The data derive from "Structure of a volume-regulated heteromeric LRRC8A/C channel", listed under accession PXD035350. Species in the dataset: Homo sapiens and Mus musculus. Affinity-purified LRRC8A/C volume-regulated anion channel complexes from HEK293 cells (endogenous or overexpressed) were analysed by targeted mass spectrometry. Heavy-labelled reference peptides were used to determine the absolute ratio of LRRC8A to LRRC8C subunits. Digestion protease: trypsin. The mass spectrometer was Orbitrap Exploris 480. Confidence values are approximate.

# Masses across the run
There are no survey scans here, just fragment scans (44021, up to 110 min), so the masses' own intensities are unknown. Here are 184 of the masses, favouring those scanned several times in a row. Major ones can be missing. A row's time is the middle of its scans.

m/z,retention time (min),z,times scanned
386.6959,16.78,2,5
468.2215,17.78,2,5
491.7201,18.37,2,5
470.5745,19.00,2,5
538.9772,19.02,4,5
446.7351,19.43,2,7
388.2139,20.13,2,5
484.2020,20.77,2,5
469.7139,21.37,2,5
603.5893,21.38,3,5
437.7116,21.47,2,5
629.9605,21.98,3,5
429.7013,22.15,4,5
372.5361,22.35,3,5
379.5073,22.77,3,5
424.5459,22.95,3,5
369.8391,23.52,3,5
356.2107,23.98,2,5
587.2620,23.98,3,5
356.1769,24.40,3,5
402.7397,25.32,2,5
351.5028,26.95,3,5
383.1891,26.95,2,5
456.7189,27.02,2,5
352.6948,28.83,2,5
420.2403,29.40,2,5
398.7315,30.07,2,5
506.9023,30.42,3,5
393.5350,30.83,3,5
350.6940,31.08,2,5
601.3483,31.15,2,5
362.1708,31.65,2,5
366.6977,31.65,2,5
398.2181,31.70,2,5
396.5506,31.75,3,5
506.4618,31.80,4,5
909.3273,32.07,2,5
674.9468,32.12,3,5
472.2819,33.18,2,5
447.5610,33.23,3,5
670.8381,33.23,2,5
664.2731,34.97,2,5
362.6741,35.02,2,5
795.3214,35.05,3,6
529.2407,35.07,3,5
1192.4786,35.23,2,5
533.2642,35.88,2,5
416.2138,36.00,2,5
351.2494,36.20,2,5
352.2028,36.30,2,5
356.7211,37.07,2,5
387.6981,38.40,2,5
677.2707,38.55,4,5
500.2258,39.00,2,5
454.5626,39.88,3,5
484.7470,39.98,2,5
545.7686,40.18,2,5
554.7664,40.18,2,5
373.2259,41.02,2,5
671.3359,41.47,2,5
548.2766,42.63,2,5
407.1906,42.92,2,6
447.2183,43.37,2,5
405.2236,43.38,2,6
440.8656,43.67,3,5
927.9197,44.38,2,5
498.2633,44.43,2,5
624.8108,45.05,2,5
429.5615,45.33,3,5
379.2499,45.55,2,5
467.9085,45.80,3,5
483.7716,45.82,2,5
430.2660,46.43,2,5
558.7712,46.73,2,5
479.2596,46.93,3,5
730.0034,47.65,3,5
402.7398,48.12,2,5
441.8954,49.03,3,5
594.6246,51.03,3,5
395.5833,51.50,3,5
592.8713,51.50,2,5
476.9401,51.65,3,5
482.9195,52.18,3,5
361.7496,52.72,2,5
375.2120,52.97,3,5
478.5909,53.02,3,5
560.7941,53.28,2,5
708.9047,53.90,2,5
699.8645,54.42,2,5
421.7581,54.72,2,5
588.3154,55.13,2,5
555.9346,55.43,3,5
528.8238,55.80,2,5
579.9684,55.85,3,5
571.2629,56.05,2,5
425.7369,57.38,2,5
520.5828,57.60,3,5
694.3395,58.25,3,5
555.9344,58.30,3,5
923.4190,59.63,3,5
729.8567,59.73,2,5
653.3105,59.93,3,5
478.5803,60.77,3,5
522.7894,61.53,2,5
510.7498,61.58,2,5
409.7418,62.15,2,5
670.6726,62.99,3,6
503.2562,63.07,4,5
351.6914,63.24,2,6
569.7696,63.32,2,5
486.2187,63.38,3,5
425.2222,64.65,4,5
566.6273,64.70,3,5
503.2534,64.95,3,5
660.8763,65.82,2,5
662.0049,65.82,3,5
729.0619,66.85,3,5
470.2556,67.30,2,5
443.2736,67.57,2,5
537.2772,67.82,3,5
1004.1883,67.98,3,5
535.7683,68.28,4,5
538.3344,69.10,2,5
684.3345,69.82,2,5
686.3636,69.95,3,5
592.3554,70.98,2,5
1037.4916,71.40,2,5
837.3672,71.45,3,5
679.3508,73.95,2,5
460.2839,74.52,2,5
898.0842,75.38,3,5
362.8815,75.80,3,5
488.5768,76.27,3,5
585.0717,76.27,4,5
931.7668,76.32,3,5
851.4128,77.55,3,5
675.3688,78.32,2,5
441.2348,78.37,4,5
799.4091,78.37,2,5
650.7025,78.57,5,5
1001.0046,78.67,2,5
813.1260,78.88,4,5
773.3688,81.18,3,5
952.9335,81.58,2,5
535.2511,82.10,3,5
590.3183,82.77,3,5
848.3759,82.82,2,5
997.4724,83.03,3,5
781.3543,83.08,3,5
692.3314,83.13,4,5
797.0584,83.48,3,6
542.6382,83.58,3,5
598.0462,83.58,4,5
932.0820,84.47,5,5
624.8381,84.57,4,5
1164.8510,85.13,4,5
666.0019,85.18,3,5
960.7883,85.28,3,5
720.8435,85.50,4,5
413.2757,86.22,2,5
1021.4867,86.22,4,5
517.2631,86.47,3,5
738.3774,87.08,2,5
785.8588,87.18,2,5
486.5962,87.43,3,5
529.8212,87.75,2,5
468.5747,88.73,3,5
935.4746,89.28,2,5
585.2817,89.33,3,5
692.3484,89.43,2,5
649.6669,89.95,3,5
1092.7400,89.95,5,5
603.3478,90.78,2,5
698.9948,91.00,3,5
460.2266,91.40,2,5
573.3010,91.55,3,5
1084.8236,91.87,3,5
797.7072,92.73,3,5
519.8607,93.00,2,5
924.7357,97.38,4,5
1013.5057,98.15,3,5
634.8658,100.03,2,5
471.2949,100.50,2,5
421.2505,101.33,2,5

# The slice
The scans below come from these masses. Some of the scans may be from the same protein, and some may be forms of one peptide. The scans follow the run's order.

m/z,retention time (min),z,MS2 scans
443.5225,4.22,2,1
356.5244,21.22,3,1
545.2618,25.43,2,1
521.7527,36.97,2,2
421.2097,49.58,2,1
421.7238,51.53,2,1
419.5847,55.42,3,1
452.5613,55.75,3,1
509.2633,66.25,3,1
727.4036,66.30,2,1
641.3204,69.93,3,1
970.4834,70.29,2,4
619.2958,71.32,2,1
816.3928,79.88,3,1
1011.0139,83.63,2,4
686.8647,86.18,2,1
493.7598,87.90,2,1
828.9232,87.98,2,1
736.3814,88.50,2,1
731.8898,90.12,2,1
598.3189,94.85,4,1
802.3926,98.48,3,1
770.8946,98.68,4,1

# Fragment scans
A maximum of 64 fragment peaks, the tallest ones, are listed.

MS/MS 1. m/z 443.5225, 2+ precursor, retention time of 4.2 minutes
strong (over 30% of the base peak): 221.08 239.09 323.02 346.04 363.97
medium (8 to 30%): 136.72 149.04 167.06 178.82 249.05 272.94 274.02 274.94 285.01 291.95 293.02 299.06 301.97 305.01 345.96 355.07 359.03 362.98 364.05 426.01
Fragment matches: -
Sequences that fit: unassigned

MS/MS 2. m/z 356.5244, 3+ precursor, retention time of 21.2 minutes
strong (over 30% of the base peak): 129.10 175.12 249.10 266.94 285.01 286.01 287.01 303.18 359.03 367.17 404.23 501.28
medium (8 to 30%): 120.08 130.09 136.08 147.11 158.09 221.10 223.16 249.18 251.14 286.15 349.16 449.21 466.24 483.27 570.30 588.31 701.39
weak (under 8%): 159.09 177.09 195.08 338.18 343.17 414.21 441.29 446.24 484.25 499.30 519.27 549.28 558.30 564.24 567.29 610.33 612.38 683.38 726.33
Fragment matches: 175.12 is y1 +R, 303.18 is y2 +Q, 404.23 is y3 +T, 501.28 is y4 +P, 251.14 is y4++, 588.31 is y5 +S, 701.39 is y6 +I, 367.17 is b3 +TQH, 567.29 is b5 +IS, 158.09 is y1-NH3, 286.15 is y2-NH3, 483.27 is y4-H2O, 484.25 is y4-NH3, 570.30 is y5-H2O, 683.38 is y6-H2O, 349.16 is b3-H2O, 549.28 is b5-H2O, 338.18 is HIS internal, 466.24 is QHIS internal
Sequences that fit:
  TQHISPTQR (confident)
Protein: Acetyl-CoA carboxylase 1 (ACACA, Q13085)

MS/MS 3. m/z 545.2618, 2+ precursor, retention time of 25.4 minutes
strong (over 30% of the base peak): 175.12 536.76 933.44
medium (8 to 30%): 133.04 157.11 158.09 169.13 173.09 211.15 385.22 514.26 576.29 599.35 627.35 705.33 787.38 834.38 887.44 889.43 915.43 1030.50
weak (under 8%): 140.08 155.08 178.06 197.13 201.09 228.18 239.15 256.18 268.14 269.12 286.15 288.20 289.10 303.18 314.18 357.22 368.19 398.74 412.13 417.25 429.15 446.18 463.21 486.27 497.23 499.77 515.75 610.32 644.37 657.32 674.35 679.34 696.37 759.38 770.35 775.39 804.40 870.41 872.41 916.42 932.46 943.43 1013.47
Fragment matches: 175.12 is y1 +R, 288.20 is y2 +L, 417.25 is y3 +E, 674.35 is y5 +QE, 775.39 is y6 +T, 889.43 is y7 +N, 201.09 is b2 +AE, 157.11 is y1-H2O, 158.09 is y1-NH3, 657.32 is y5-NH3, 872.41 is y7-NH3, 173.09 is a2
Sequences that fit:
  AENTQEELR (confident)
Protein: Nuclear distribution protein nudE homolog 1 (NDE1, Q9NXR1)
Probably co-isolated: RVEELC(cam)QR/2 at m/z 545.28, with 256.18 is b2, 303.18 is y2, 385.22 is b3, 463.21 is y3, 514.26 is b4, 576.29 is y4, 627.35 is b5, 705.33 is y5, 787.38 is b6, 834.38 is y6, 915.43 is b7, 933.44 is y7

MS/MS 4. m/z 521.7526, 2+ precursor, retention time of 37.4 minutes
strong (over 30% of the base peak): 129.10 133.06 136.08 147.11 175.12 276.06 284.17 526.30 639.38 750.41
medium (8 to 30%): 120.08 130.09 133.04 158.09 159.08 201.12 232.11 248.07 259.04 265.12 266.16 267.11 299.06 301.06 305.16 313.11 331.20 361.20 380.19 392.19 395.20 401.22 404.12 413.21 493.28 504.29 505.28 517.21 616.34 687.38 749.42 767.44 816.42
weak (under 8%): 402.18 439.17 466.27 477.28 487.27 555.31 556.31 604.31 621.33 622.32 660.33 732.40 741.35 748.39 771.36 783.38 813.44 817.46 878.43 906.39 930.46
Fragment matches: 147.11 is y1 +K, 284.17 is y2 +H, 413.21 is y3 +E, 526.30 is y4 +L, 639.38 is y5 +L, 767.44 is y6 +Q, 276.06 is b2 +DC(cam), 404.12 is b3 +Q, 517.21 is b4 +L, 129.10 is y1-H2O, 130.09 is y1-NH3, 266.16 is y2-H2O, 395.20 is y3-H2O, 750.41 is y6-NH3, 248.07 is a2, 380.19 is LEH internal, 402.18 is C(cam)QL internal, 493.28 is LLEH internal, 133.04 is immonium C(cam)
Sequences that fit:
  DC(cam)QLLEHK (confident)
Protein: E3 ubiquitin-protein ligase TRIM33 (TRIM33, Q9UPN9) (or a close relative)
Probably co-isolated: LNEALQAER/2 at m/z 522.28, with 175.12 is y1, 616.34 is y5, 687.38 is y6, 816.42 is y7, 930.46 is y8

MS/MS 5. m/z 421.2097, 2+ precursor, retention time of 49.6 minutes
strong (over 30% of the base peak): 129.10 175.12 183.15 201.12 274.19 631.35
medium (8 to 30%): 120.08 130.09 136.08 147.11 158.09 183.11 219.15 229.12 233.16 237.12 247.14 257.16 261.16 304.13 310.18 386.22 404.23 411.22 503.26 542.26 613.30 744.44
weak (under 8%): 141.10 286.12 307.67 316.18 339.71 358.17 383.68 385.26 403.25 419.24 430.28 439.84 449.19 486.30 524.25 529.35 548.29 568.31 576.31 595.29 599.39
Fragment matches: 147.11 is y1 +K, 310.18 is y2 +Y, 411.22 is y3 +T, 542.26 is y4 +M, 613.30 is y5 +A, 229.12 is b2 +DL, 129.10 is y1-H2O, 130.09 is y1-NH3, 524.25 is y4-H2O, 595.29 is y5-H2O, 201.12 is a2, 286.12 is AMT-H2O internal, 304.13 is AMT internal, 136.08 is immonium Y
Sequences that fit:
  DLAMTYK (confident)
Protein: Nuclear distribution protein nudE homolog 1 (NDE1, Q9NXR1)

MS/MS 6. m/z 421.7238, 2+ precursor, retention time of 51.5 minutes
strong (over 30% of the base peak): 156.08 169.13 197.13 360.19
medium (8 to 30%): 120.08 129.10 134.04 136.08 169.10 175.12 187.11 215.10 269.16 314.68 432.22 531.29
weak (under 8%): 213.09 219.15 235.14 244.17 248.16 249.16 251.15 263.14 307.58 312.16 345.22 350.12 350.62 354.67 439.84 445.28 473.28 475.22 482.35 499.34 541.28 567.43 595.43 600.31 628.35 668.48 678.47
Fragment matches: 156.08 is y1 +H, 269.16 is y2 +I, 432.22 is y3 +Y, 531.29 is y4 +V, 628.35 is y5 +P, 314.68 is y5++, 215.10 is b2 +VD, 312.16 is b3 +P, 251.15 is y2-H2O, 187.11 is a2, 169.13 is PV-CO internal, 197.13 is PV internal, 213.09 is DP internal, 235.14 is VY-CO internal, 263.14 is VY internal, 360.19 is PVY internal, 473.28 is PVYI internal, 475.22 is DPVY internal, 136.08 is immonium Y
Sequences that fit:
  VDPVYIH (confident)
Protein: Acetyl-CoA carboxylase 1 (ACACA, Q13085)

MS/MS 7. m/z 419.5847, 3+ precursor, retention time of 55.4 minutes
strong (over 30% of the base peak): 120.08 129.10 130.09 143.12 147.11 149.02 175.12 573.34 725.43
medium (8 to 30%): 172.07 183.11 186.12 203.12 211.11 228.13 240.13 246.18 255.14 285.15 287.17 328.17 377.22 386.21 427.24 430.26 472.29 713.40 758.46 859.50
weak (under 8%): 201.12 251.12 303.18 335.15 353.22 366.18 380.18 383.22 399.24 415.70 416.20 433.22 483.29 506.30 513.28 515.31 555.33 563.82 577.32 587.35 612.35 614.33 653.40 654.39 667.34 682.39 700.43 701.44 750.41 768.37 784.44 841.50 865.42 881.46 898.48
Fragment matches: 147.11 is y1 +K, 246.18 is y2 +V, 377.22 is y3 +M, 573.34 is y5 +PV, 287.17 is y5++, 701.44 is y6 +K, 758.46 is y7 +G, 859.50 is y8 +T, 430.26 is y8++, 515.31 is y10++ +GL, 228.13 is b2 +LN, 285.15 is b3 +G, 129.10 is y1-H2O, 130.09 is y1-NH3, 841.50 is y8-H2O, 506.30 is y10-H2O++, 563.82 is y11-NH3++, 211.11 is b2-NH3, 328.17 is PVM internal, 427.24 is PVMV internal
Sequences that fit:
  LNGLTGKPVMVK (confident)
Protein: Small nuclear ribonucleoprotein F (SNRPF, P62306)

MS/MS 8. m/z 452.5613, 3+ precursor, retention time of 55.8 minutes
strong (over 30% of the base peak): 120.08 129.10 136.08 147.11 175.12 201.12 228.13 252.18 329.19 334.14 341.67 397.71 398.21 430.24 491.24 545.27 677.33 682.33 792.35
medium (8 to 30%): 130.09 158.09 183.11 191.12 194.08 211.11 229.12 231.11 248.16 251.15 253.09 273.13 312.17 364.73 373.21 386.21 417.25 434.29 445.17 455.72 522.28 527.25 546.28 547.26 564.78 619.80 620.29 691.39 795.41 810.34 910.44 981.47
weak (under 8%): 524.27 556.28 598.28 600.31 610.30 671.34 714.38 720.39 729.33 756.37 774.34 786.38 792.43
Fragment matches: 175.12 is y1 +R, 329.19 is y3 +PG, 430.24 is y4 +T, 545.27 is y5 +D, 273.13 is y5++, 682.33 is y6 +H, 341.67 is y6++, 795.41 is y7 +L, 398.21 is y7++, 910.44 is y8 +D, 455.72 is y8++, 981.47 is y9 +A, 491.24 is y9++, 564.78 is y10++ +F, 228.13 is b2 +VQ, 158.09 is y1-NH3, 312.17 is y3-NH3, 527.25 is y5-H2O, 619.80 is y11-H2O++, 620.29 is y11-NH3++, 211.11 is b2-NH3, 201.12 is DL-CO internal, 229.12 is DL internal, 251.15 is LH internal, 253.09 is HD internal, 334.14 is FAD internal, 120.08 is immonium F
Sequences that fit:
  VQFADLHDTPGR (confident)
Protein: Acetyl-CoA carboxylase 1 (ACACA, Q13085)

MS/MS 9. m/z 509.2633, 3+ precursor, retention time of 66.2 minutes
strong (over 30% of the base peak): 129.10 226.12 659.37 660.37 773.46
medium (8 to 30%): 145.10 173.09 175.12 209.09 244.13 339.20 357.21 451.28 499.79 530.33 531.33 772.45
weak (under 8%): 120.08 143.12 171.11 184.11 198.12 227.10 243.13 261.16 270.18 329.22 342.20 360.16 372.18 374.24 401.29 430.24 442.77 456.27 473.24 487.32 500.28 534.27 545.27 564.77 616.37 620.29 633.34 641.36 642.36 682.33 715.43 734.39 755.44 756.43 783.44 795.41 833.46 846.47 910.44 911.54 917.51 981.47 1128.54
Relative to scan 8, this peptide measures about 170.11 Da heavier. Recurring here: scan 8's y1, y4, y5, y6, y7, y8, y9 and y10++.
Fragment matches: 175.12 is y1 +R, 430.24 is y4 +TPG, 545.27 is y5 +D, 682.33 is y6 +H, 795.41 is y7 +L, 910.44 is y8 +D, 981.47 is y9 +A, 1128.54 is y10 +F, 564.77 is y10++, 171.11 is b2 +VA, 270.18 is b3 +V, 620.29 is y11-NH3++, 143.12 is a2, 120.08 is immonium F
Sequences that fit:
  VAVQFADLHDTPGR (probable)
Protein: Acetyl-CoA carboxylase 1 (ACACA, Q13085)

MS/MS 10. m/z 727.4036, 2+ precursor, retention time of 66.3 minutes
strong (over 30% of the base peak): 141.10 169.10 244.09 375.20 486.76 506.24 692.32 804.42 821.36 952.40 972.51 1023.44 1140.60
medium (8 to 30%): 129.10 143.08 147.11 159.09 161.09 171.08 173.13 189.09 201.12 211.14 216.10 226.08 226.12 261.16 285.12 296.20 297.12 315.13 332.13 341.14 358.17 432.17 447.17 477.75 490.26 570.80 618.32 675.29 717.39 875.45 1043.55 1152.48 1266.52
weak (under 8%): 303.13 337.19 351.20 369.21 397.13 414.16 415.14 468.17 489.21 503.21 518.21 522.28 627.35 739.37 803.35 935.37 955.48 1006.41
Fragment matches: 147.11 is y1 +K, 490.26 is y4 +QQS, 618.32 is y5 +Q, 717.39 is y6 +V, 804.42 is y7 +S, 875.45 is y8 +A, 972.51 is y9 +P, 486.76 is y9++, 1043.55 is y10 +A, 522.28 is y10++, 1140.60 is y11 +P, 570.80 is y11++, 627.35 is y12++ +L, 201.12 is b2 +LS, 129.10 is y1-H2O, 955.48 is y9-NH3, 477.75 is y9-H2O++, 296.20 is b3-H2O, 173.13 is a2, 337.19 is PAPA internal, 369.21 is SLPA internal
Sequences that fit:
  LSLPAPASVQQQSK (confident)
Protein: E3 ubiquitin-protein ligase UBR4 (UBR4, Q5T4S7)

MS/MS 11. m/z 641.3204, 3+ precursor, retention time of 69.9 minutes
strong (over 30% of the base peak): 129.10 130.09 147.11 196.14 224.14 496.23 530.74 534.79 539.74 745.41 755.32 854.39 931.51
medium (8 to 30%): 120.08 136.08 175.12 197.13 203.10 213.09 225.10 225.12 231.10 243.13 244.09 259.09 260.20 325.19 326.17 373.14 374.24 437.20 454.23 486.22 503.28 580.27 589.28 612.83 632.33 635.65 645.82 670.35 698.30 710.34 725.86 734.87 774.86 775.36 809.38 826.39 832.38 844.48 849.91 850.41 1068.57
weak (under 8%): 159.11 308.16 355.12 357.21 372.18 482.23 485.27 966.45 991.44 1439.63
Fragment matches: 147.11 is y1 +K, 260.20 is y2 +I, 374.24 is y3 +N, 503.28 is y4 +E, 632.33 is y5 +E, 745.41 is y6 +I, 844.48 is y7 +V, 931.51 is y8 +S, 1068.57 is y9 +H, 534.79 is y9++, 612.83 is y11++ +GV, 670.35 is y12++ +D, 734.87 is y13++ +E, 325.19 is b3 +QLT(-h2o), 454.23 is b4 +E, 698.30 is b6 +ED, 755.32 is b7 +G, 854.39 is b8 +V, 991.44 is b9 +H, 496.23 is b9++, 539.74 is b10++ +S, 589.28 is b11++ +V, 645.82 is b12++ +I, 710.34 is b13++ +E, 774.86 is b14++ +E, 129.10 is y1-H2O, 130.09 is y1-NH3, 357.21 is y3-NH3, 485.27 is y4-H2O, 725.86 is y13-H2O++, 224.14 is b2-H2O, 225.12 is b2-NH3, 308.16 is b3-NH3, 437.20 is b4-NH3, 530.74 is b10-H2O++, 580.27 is b11-H2O++, 826.39 is a8, 197.13 is LT(-h2o) internal, 213.09 is T(-h2o)E internal, 225.10 is HS internal, 231.10 is EE-CO internal, 243.13 is IE internal, 244.09 is EN internal, 259.09 is EE internal, 326.17 is LT(-h2o)E internal, 355.12 is EEN-H2O internal, 372.18 is IEE internal, 373.14 is EEN internal, 486.22 is IEEN internal, 775.36 is b14++ isotope
Sequences that fit:
  QLT(-h2o)EEDGVHSVIEENIK (possible)
  QLTE(-h2o)EDGVHSVIEENIK (unlikely)
  QLTEE(-h2o)DGVHSVIEENIK (unlikely)
The doubt is over which residue is modified.
Protein: Acetyl-CoA carboxylase 1 (ACACA, Q13085)

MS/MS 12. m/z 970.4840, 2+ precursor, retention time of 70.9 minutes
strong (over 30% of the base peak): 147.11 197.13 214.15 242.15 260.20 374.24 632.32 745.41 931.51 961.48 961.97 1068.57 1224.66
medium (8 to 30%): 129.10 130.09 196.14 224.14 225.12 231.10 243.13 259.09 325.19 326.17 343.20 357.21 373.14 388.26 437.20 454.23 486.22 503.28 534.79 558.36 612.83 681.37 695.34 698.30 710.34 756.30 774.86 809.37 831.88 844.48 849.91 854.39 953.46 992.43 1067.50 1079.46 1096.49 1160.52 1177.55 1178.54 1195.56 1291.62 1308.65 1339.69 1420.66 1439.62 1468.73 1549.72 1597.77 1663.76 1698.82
Fragment matches: 147.11 is y1 +K, 260.20 is y2 +I, 374.24 is y3 +N, 503.28 is y4 +E, 632.32 is y5 +E, 745.41 is y6 +I, 844.48 is y7 +V, 931.51 is y8 +S, 1068.57 is y9 +H, 534.79 is y9++, 1224.66 is y11 +GV, 612.83 is y11++, 1339.69 is y12 +D, 1468.73 is y13 +E, 1597.77 is y14 +E, 1698.82 is y15 +T, 849.91 is y15++, 242.15 is b2 +QL, 343.20 is b3 +T, 1096.49 is b10, 1195.56 is b11 +V, 1308.65 is b12 +I, 129.10 is y1-H2O, 130.09 is y1-NH3, 357.21 is y3-NH3, 224.14 is b2-H2O, 225.12 is b2-NH3, 325.19 is b3-H2O, 326.17 is b3-NH3, 454.23 is b4-H2O, 698.30 is b6-H2O, 756.30 is b7-NH3, 854.39 is b8-H2O, 992.43 is b9-NH3, 1079.46 is b10-NH3, 1177.55 is b11-H2O, 1178.54 is b11-NH3, 1291.62 is b12-NH3, 1420.66 is b13-NH3, 710.34 is b13-H2O++, 774.86 is b14-H2O++, 1663.76 is b15-NH3, 831.88 is b15-H2O++, 214.15 is a2, 961.48 is precursor-H2O++, 961.97 is precursor-NH3++, 231.10 is TE internal, 243.13 is IE internal, 259.09 is EE internal, 373.14 is EEN internal, 486.22 is IEEN internal
Sequences that fit:
  QLTEEDGVHSVIEENIK (confident)
Protein: Acetyl-CoA carboxylase 1 (ACACA, Q13085)

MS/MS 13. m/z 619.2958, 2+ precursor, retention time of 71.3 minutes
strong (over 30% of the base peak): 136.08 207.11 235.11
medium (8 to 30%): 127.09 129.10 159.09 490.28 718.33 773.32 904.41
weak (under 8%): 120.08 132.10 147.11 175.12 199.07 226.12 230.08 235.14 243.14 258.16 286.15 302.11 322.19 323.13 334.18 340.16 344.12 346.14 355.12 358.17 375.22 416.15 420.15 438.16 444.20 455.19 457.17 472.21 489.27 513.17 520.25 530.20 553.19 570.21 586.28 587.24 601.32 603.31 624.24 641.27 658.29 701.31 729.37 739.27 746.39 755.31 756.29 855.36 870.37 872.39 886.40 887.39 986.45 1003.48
Fragment matches: 132.10 is y1 +L, 375.22 is y3 +KD, 489.27 is y4 +N, 603.31 is y5 +N, 718.33 is y6 +D, 904.41 is y7 +W, 1003.48 is y8 +V, 235.11 is b2 +AY, 334.18 is b3 +V, 520.25 is b4 +W, 586.28 is y5-NH3, 701.31 is y6-NH3, 886.40 is y7-H2O, 887.39 is y7-NH3, 444.20 is y7-NH3++, 986.45 is y8-NH3, 207.11 is a2, 230.08 is DN internal, 243.14 is NK internal, 258.16 is VW-CO internal, 286.15 is VW internal, 302.11 is WD internal, 344.12 is DNN internal, 358.17 is NKD internal, 416.15 is WDN internal, 472.21 is DNNK internal, 530.20 is WDNN internal, 136.08 is immonium Y, 159.09 is immonium W
Sequences that fit:
  AYVWDNNKDL (confident)
Protein: Acetyl-CoA carboxylase 1 (ACACA, Q13085)

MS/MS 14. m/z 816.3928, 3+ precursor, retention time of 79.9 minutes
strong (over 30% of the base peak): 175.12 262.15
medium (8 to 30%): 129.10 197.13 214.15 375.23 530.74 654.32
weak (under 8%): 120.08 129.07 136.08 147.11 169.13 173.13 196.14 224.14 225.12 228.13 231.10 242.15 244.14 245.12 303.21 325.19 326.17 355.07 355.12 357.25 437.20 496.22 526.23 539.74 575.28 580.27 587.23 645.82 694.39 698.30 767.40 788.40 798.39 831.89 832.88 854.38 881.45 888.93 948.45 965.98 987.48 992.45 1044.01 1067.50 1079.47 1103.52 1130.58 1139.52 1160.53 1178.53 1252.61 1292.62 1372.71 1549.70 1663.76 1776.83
Compared with scan 12, this peptide measures about 507.20 Da heavier. Shared peaks include that scan's b2. Moved by the same mass: scan 12's y1 to 654.32 (y5 here), y2 to 767.40 (y6 here), y3 to 881.45 (y7 here), y5 to 1139.52 (y9 here), y6 to 1252.61 (y10 here).
Fragment matches: 175.12 is y1 +R, 262.15 is y2 +S, 375.23 is y3 +I, 526.23 is y4 +C(triox), 654.32 is y5 +K, 767.40 is y6 +I, 881.45 is y7 +N, 1139.52 is y9 +EE, 1252.61 is y10 +I, 788.40 is y13++ +HSV, 1103.52 is y19++, 242.15 is b2 +QL, 244.14 is y2-H2O, 245.12 is y2-NH3, 224.14 is b2-H2O, 225.12 is b2-NH3, 325.19 is b3-H2O, 326.17 is b3-NH3, 698.30 is b6-H2O, 496.22 is b9-H2O++, 1079.47 is b10-NH3, 539.74 is b10-H2O++, 1178.53 is b11-NH3, 645.82 is b12-H2O++, 1549.70 is b14-NH3, 831.89 is b15-H2O++, 1776.83 is b16-NH3, 214.15 is a2, 228.13 is NI internal, 231.10 is TE internal
Sequences that fit:
  QLTEEDGVHSVIEENIKC(triox)ISR (probable)
Protein: Acetyl-CoA carboxylase 1 (ACACA, Q13085)

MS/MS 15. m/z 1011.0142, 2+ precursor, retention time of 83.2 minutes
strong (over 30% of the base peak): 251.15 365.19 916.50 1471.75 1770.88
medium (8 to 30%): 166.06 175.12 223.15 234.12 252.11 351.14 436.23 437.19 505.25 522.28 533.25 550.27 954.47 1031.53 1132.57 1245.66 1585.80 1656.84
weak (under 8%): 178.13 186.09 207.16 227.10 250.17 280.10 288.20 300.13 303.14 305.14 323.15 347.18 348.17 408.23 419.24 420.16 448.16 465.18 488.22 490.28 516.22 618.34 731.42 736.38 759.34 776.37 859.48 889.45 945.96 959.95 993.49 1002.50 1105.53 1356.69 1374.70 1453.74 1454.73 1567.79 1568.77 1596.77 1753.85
Fragment matches: 175.12 is y1 +R, 288.20 is y2 +L, 419.24 is y3 +M, 490.28 is y4 +A, 618.34 is y5 +Q, 731.42 is y6 +I, 859.48 is y7 +Q, 916.50 is y8 +G, 1031.53 is y9 +D, 1132.57 is y10 +T, 1245.66 is y11 +L, 1374.70 is y12 +E, 1471.75 is y13 +P, 736.38 is y13++, 1585.80 is y14 +N, 1656.84 is y15 +A, 1770.88 is y16 +N, 954.47 is y17++ +H, 251.15 is b2 +IH, 365.19 is b3 +N, 436.23 is b4 +A, 550.27 is b5 +N, 776.37 is b7 +PE, 889.45 is b8 +L, 1105.53 is b10 +TD, 1356.69 is y12-H2O, 1453.74 is y13-H2O, 1454.73 is y13-NH3, 1567.79 is y14-H2O, 1568.77 is y14-NH3, 1753.85 is y16-NH3, 945.96 is y17-NH3++, 347.18 is b3-H2O, 348.17 is b3-NH3, 533.25 is b5-NH3, 759.34 is b7-NH3, 223.15 is a2, 408.23 is a4, 522.28 is a5, 1002.50 is precursor-NH3++, 186.09 is NA internal, 227.10 is PE internal, 252.11 is HN internal, 300.13 is NAN internal, 323.15 is HNA internal, 437.19 is HNAN internal
Sequences that fit:
  IHNANPELTDGQIQAMLR (confident)
Protein: Acetyl-CoA carboxylase 1 (ACACA, Q13085)

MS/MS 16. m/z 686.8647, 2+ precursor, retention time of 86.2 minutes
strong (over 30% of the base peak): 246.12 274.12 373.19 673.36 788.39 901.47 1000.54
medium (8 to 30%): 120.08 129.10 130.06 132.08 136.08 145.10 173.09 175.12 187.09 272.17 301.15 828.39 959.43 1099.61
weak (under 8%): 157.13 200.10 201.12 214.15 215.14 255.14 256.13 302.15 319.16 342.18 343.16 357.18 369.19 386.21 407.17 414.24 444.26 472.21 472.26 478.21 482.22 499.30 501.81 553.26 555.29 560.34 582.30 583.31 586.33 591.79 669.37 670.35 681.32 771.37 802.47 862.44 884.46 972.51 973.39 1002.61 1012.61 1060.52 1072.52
Fragment matches: 175.12 is y1 +R, 272.17 is y2 +P, 386.21 is y3 +N, 499.30 is y4 +I, 586.33 is y5 +S, 673.36 is y6 +S, 788.39 is y7 +D, 901.47 is y8 +I, 1000.54 is y9 +V, 1099.61 is y10 +V, 274.12 is b2 +SW, 373.19 is b3 +V, 472.26 is b4 +V, 255.14 is y2-NH3, 369.19 is y3-NH3, 771.37 is y7-NH3, 246.12 is a2, 444.26 is a4, 201.12 is SI internal
Sequences that fit:
  SWVVIDSSINPR (confident)
Protein: Acetyl-CoA carboxylase 1 (ACACA, Q13085)

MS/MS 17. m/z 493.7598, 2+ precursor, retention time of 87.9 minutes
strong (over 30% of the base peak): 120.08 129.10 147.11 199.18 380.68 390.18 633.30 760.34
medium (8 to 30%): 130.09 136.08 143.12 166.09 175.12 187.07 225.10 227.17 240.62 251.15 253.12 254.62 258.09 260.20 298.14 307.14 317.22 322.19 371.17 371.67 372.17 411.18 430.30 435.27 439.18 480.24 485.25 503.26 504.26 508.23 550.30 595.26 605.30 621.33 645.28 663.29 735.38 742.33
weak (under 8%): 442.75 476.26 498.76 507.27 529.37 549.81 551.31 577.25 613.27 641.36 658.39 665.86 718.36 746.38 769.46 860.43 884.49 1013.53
Fragment matches: 166.09 is y1 +F, 253.12 is y2 +S, 390.18 is y3 +H, 503.26 is y4 +L, 663.29 is y5 +C(cam), 760.34 is y6 +P, 380.68 is y6++, 227.17 is b2 +LL, 372.17 is y3-H2O, 645.28 is y5-H2O, 742.33 is y6-H2O, 371.67 is y6-H2O++, 199.18 is a2, 485.25 is precursor-NH3++, 371.17 is LPC(cam) internal, 411.18 is C(cam)LH internal, 508.23 is PC(cam)LH internal, 595.26 is PC(cam)LHS internal, 120.08 is immonium F
Sequences that fit:
  LLPC(cam)LHSF (confident)
Protein: E3 ubiquitin-protein ligase TRIM33 (TRIM33, Q9UPN9) (or a close relative)

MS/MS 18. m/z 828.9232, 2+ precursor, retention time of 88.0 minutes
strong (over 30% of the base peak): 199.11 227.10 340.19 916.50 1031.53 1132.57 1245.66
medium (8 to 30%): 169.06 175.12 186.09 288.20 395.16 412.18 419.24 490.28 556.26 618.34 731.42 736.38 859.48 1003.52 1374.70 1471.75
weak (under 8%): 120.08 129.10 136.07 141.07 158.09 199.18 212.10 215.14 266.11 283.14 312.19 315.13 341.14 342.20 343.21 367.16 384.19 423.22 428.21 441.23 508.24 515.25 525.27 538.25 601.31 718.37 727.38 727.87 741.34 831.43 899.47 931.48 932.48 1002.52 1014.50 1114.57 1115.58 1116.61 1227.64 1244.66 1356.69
Against scan 15, the neutral mass is about 364.18 Da lighter. Shared peaks include scan 15's y7, y8, y9, y10, y11, y12, y13 and y13++. Shifted by that mass: that scan's b5 to 186.09 (b2 here), b7 to 412.18 (b4 here), b8 to 525.27 (b5 here), b10 to 741.34 (b7 here).
Fragment matches: 175.12 is y1 +R, 288.20 is y2 +L, 419.24 is y3 +M, 490.28 is y4 +A, 618.34 is y5 +Q, 731.42 is y6 +I, 859.48 is y7 +Q, 916.50 is y8 +G, 1031.53 is y9 +D, 1132.57 is y10 +T, 1245.66 is y11 +L, 1374.70 is y12 +E, 1471.75 is y13 +P, 736.38 is y13++, 186.09 is b2 +AN, 283.14 is b3 +P, 412.18 is b4 +E, 525.27 is b5 +L, 741.34 is b7 +TD, 601.31 is y5-NH3, 899.47 is y8-NH3, 1014.50 is y9-NH3, 1114.57 is y10-H2O, 1227.64 is y11-H2O, 1356.69 is y12-H2O, 727.38 is y13-H2O++, 169.06 is b2-NH3, 266.11 is b3-NH3, 395.16 is b4-NH3, 508.24 is b5-NH3, 158.09 is a2, 384.19 is a4, 199.11 is PE-CO internal, 212.10 is NP internal, 215.14 is LT internal, 227.10 is PE internal, 340.19 is PEL internal, 341.14 is NPE internal, 441.23 is PELT internal, 556.26 is PELTD internal, 727.87 is y13-H2O++ isotope, 1115.58 is y10-H2O isotope
Sequences that fit:
  ANPELTDGQIQAMLR (confident)
Protein: Acetyl-CoA carboxylase 1 (ACACA, Q13085)

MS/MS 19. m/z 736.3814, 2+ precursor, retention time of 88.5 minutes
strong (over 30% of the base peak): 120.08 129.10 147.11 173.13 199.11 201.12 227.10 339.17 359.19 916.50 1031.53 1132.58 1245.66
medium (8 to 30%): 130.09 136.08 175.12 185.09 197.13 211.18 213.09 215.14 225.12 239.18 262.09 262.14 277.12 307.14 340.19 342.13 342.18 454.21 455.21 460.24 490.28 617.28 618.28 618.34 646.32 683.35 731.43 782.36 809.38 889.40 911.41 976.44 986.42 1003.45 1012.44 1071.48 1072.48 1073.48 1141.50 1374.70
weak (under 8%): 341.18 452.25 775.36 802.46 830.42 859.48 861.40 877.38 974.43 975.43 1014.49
Compared with scan 18, this peptide measures about 185.08 Da lighter. Recurring here: that scan's y5, y6, y7, y8, y9, y10, y11 and y12. Shifted by that mass: scan 18's b4 to 227.10 (b2 here), b5 to 340.19 (b3 here).
Fragment matches: 175.12 is y1 +R, 490.28 is y4 +AML, 618.34 is y5 +Q, 731.43 is y6 +I, 859.48 is y7 +Q, 916.50 is y8 +G, 1031.53 is y9 +D, 1132.58 is y10 +T, 1245.66 is y11 +L, 1374.70 is y12 +E, 227.10 is b2 +PE, 340.19 is b3 +L, 1014.49 is y9-NH3, 199.11 is a2
Sequences that fit:
  PELTDGQIQAMLR (confident)
Protein: Acetyl-CoA carboxylase 1 (ACACA, Q13085)

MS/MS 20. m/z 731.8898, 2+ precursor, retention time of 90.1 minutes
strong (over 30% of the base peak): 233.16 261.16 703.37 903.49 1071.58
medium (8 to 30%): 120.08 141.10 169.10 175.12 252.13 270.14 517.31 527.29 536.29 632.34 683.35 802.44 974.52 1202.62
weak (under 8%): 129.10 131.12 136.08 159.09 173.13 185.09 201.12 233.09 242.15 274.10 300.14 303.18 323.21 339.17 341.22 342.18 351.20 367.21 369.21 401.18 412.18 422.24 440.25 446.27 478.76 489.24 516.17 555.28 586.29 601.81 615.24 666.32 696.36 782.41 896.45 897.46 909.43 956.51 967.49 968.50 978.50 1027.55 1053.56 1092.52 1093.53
Fragment matches: 175.12 is y1 +R, 446.27 is y4 +TAV, 517.31 is y5 +A, 632.34 is y6 +D, 703.37 is y7 +A, 802.44 is y8 +V, 903.49 is y9 +T, 974.52 is y10 +A, 1071.58 is y11 +P, 536.29 is y11++, 1202.62 is y12 +M, 601.81 is y12++, 261.16 is b2 +FI, 956.51 is y10-H2O, 478.76 is y10-H2O++, 1053.56 is y11-H2O, 527.29 is y11-H2O++, 233.16 is a2, 141.10 is PA-CO internal, 169.10 is PA internal, 173.13 is TV-CO internal, 201.12 is TV internal, 252.13 is PAT-H2O internal, 270.14 is PAT internal, 300.14 is MPA internal, 369.21 is PATV internal, 401.18 is MPAT internal, 440.25 is PATVA internal, 555.28 is PATVAD internal, 120.08 is immonium F
Sequences that fit:
  FIMPATVADATAVR (confident)
Protein: E3 ubiquitin-protein ligase UBR4 (UBR4, Q5T4S7)

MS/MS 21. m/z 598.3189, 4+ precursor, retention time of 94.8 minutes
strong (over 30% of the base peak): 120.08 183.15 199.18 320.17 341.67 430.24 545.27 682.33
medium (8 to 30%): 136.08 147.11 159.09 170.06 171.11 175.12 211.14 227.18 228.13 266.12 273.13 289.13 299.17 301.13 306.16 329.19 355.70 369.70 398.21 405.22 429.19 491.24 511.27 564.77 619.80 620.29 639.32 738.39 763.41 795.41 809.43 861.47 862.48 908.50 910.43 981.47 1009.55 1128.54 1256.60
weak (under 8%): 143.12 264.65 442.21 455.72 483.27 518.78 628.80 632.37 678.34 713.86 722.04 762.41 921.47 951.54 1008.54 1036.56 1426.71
Compared with scan 9, the neutral mass is about 864.48 Da heavier. Shared peaks include scan 9's y4, y5, y6, y7, y8, y9, y10 and y10++.
Fragment matches: 175.12 is y1 +R, 329.19 is y3 +PG, 430.24 is y4 +T, 545.27 is y5 +D, 273.13 is y5++, 682.33 is y6 +H, 341.67 is y6++, 795.41 is y7 +L, 398.21 is y7++, 910.43 is y8 +D, 455.72 is y8++, 981.47 is y9 +A, 491.24 is y9++, 1128.54 is y10 +F, 564.77 is y10++, 1256.60 is y11 +Q, 628.80 is y11++, 678.34 is y12++ +V, 1426.71 is y13 +A, 713.86 is y13++, 722.04 is y19+++, 227.18 is b2 +LI, 619.80 is y11-H2O++, 620.29 is y11-NH3++, 199.18 is a2, 143.12 is VA-CO internal, 171.11 is VA internal, 183.15 is IP-CO internal, 211.14 is IP internal, 228.13 is QV internal, 266.12 is HQ internal, 299.17 is QVA internal, 301.13 is YH internal, 429.19 is YHQ internal, 511.27 is PIYH internal, 639.32 is PIYHQ internal, 738.39 is PIYHQV internal, 120.08 is immonium F, 136.08 is immonium Y
Sequences that fit:
  LIPIYHQVAVQFADLHDTPGR (confident)
Protein: Acetyl-CoA carboxylase 1 (ACACA, Q13085)

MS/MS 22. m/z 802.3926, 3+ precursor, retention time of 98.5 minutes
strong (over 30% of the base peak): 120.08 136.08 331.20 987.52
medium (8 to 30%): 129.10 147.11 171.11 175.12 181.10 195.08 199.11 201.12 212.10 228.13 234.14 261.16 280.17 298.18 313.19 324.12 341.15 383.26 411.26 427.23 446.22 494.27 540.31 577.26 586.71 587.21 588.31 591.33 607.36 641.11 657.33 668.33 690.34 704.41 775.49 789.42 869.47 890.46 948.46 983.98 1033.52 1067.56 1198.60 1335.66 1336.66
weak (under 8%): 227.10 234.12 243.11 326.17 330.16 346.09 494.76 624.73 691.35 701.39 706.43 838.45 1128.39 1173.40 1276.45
Against scan 2, the neutral mass is about 1337.60 Da heavier. Shared peaks include scan 2's y1, y5 and y6.
Fragment matches: 175.12 is y1 +R, 588.31 is y5, 701.39 is y6 +I, 838.45 is y7 +H, 1067.56 is y9 +TQ, 1198.60 is y10 +M, 1335.66 is y11 +H, 668.33 is y11++, 212.10 is b2 +NP, 341.15 is b3 +E, 195.08 is b2-NH3, 324.12 is b3-NH3, 1336.66 is y11 isotope
Sequences that fit:
  NPEVAMDSIIHMTQHISPTQR (probable)
Protein: Acetyl-CoA carboxylase 1 (ACACA, Q13085)

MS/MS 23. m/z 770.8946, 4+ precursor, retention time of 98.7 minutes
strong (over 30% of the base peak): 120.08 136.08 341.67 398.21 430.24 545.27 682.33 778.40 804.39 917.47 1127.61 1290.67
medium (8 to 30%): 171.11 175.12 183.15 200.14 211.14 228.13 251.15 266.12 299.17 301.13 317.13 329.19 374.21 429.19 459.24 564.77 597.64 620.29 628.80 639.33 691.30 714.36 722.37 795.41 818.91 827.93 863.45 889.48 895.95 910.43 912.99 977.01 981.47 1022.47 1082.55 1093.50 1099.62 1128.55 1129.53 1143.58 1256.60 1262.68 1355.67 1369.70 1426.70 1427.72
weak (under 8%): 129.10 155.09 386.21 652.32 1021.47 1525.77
Relative to scan 21, this peptide measures about 690.30 Da heavier. Shared peaks include scan 21's y7++, y8, y9, y10, y10++, y11, y11++ and y13. Shifted by that mass: that scan's b2 to 917.47 (b7 here).
Fragment matches: 175.12 is y1 +R, 329.19 is y3 +PG, 430.24 is y4 +T, 545.27 is y5 +D, 682.33 is y6 +H, 341.67 is y6++, 795.41 is y7 +L, 398.21 is y7++, 910.43 is y8 +D, 981.47 is y9 +A, 1128.55 is y10 +F, 564.77 is y10++, 1256.60 is y11 +Q, 628.80 is y11++, 1355.67 is y12 +V, 1426.70 is y13 +A, 1525.77 is y14 +V, 895.95 is y16++ +HQ, 597.64 is y16+++, 1082.55 is y19++ +PIY, 691.30 is b5, 804.39 is b6 +L, 917.47 is b7 +I, 459.24 is b7++, 1127.61 is b9 +PI, 1290.67 is b10 +Y, 714.36 is b11++ +H, 778.40 is b12++ +Q, 827.93 is b13++ +V, 863.45 is b14++ +A, 912.99 is b15++ +V, 977.01 is b16++ +Q, 1143.58 is b19++ +FAD, 620.29 is y11-NH3++, 889.48 is a7, 1099.62 is a9, 1262.68 is a10, 171.11 is VA internal, 183.15 is IP-CO internal, 200.14 is QV-CO internal, 211.14 is IP internal, 228.13 is QV internal, 251.15 is LH internal, 266.12 is HQ internal, 299.17 is QVA internal, 301.13 is YH internal, 374.21 is PIY internal, 429.19 is YHQ internal, 639.33 is PIYHQ internal, 120.08 is immonium F, 136.08 is immonium Y, 1427.72 is y13 isotope
Sequences that fit:
  EREEFLIPIYHQVAVQFADLHDTPGR (probable)
Protein: Acetyl-CoA carboxylase 1 (ACACA, Q13085)

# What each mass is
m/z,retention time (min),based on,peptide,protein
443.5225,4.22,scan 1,unknown,-
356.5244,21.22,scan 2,TQHISPTQR,ACACA
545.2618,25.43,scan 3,AENTQEELR,NDE1
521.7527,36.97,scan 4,DC(cam)QLLEHK,TRIM33 (or a close relative)
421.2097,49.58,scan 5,DLAMTYK,NDE1
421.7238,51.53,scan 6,VDPVYIH,ACACA
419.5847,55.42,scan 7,LNGLTGKPVMVK,SNRPF
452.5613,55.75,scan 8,VQFADLHDTPGR,ACACA
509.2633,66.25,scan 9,VAVQFADLHDTPGR,ACACA
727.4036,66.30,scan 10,LSLPAPASVQQQSK,UBR4
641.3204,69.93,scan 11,QLT(-h2o)EEDGVHSVIEENIK (site uncertain),ACACA
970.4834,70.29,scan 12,QLTEEDGVHSVIEENIK,ACACA
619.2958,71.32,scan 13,AYVWDNNKDL,ACACA
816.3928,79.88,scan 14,QLTEEDGVHSVIEENIKC(triox)ISR,ACACA
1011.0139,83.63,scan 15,IHNANPELTDGQIQAMLR,ACACA
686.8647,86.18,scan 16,SWVVIDSSINPR,ACACA
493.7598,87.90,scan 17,LLPC(cam)LHSF,TRIM33 (or a close relative)
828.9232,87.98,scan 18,ANPELTDGQIQAMLR,ACACA
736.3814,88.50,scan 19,PELTDGQIQAMLR,ACACA
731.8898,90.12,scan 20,FIMPATVADATAVR,UBR4
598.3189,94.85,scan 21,LIPIYHQVAVQFADLHDTPGR,ACACA
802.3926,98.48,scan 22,NPEVAMDSIIHMTQHISPTQR,ACACA
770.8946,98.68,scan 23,EREEFLIPIYHQVAVQFADLHDTPGR,ACACA

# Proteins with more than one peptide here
- Scans 2, 6, 8, 9, 11, 12, 13, 14, 15, 16, 18, 19, 21, 22 and 23: 14 peptides of Acetyl-CoA carboxylase 1 (ACACA, Q13085). These scans cover residues 2092-2103, 2140-2146, 2170-2195, 2232-2249, 2261-2270, 2277-2297 and 2311-2331 of its 2346 residues.
- Scans 3 and 5: 2 peptides of Nuclear distribution protein nudE homolog 1 (NDE1, Q9NXR1). These scans cover residues 20-26 and 29-37 of its 335 residues.
- Scans 4 and 17: 2 peptides of E3 ubiquitin-protein ligase TRIM33 (TRIM33, Q9UPN9). These scans cover residues 142-149 and 298-305 of its 1127 residues. Each could also come from a close relative.
- Scans 10 and 20: 2 peptides of E3 ubiquitin-protein ligase UBR4 (UBR4, Q5T4S7). These scans cover residues 283-296 and 2513-2526 of its 5183 residues.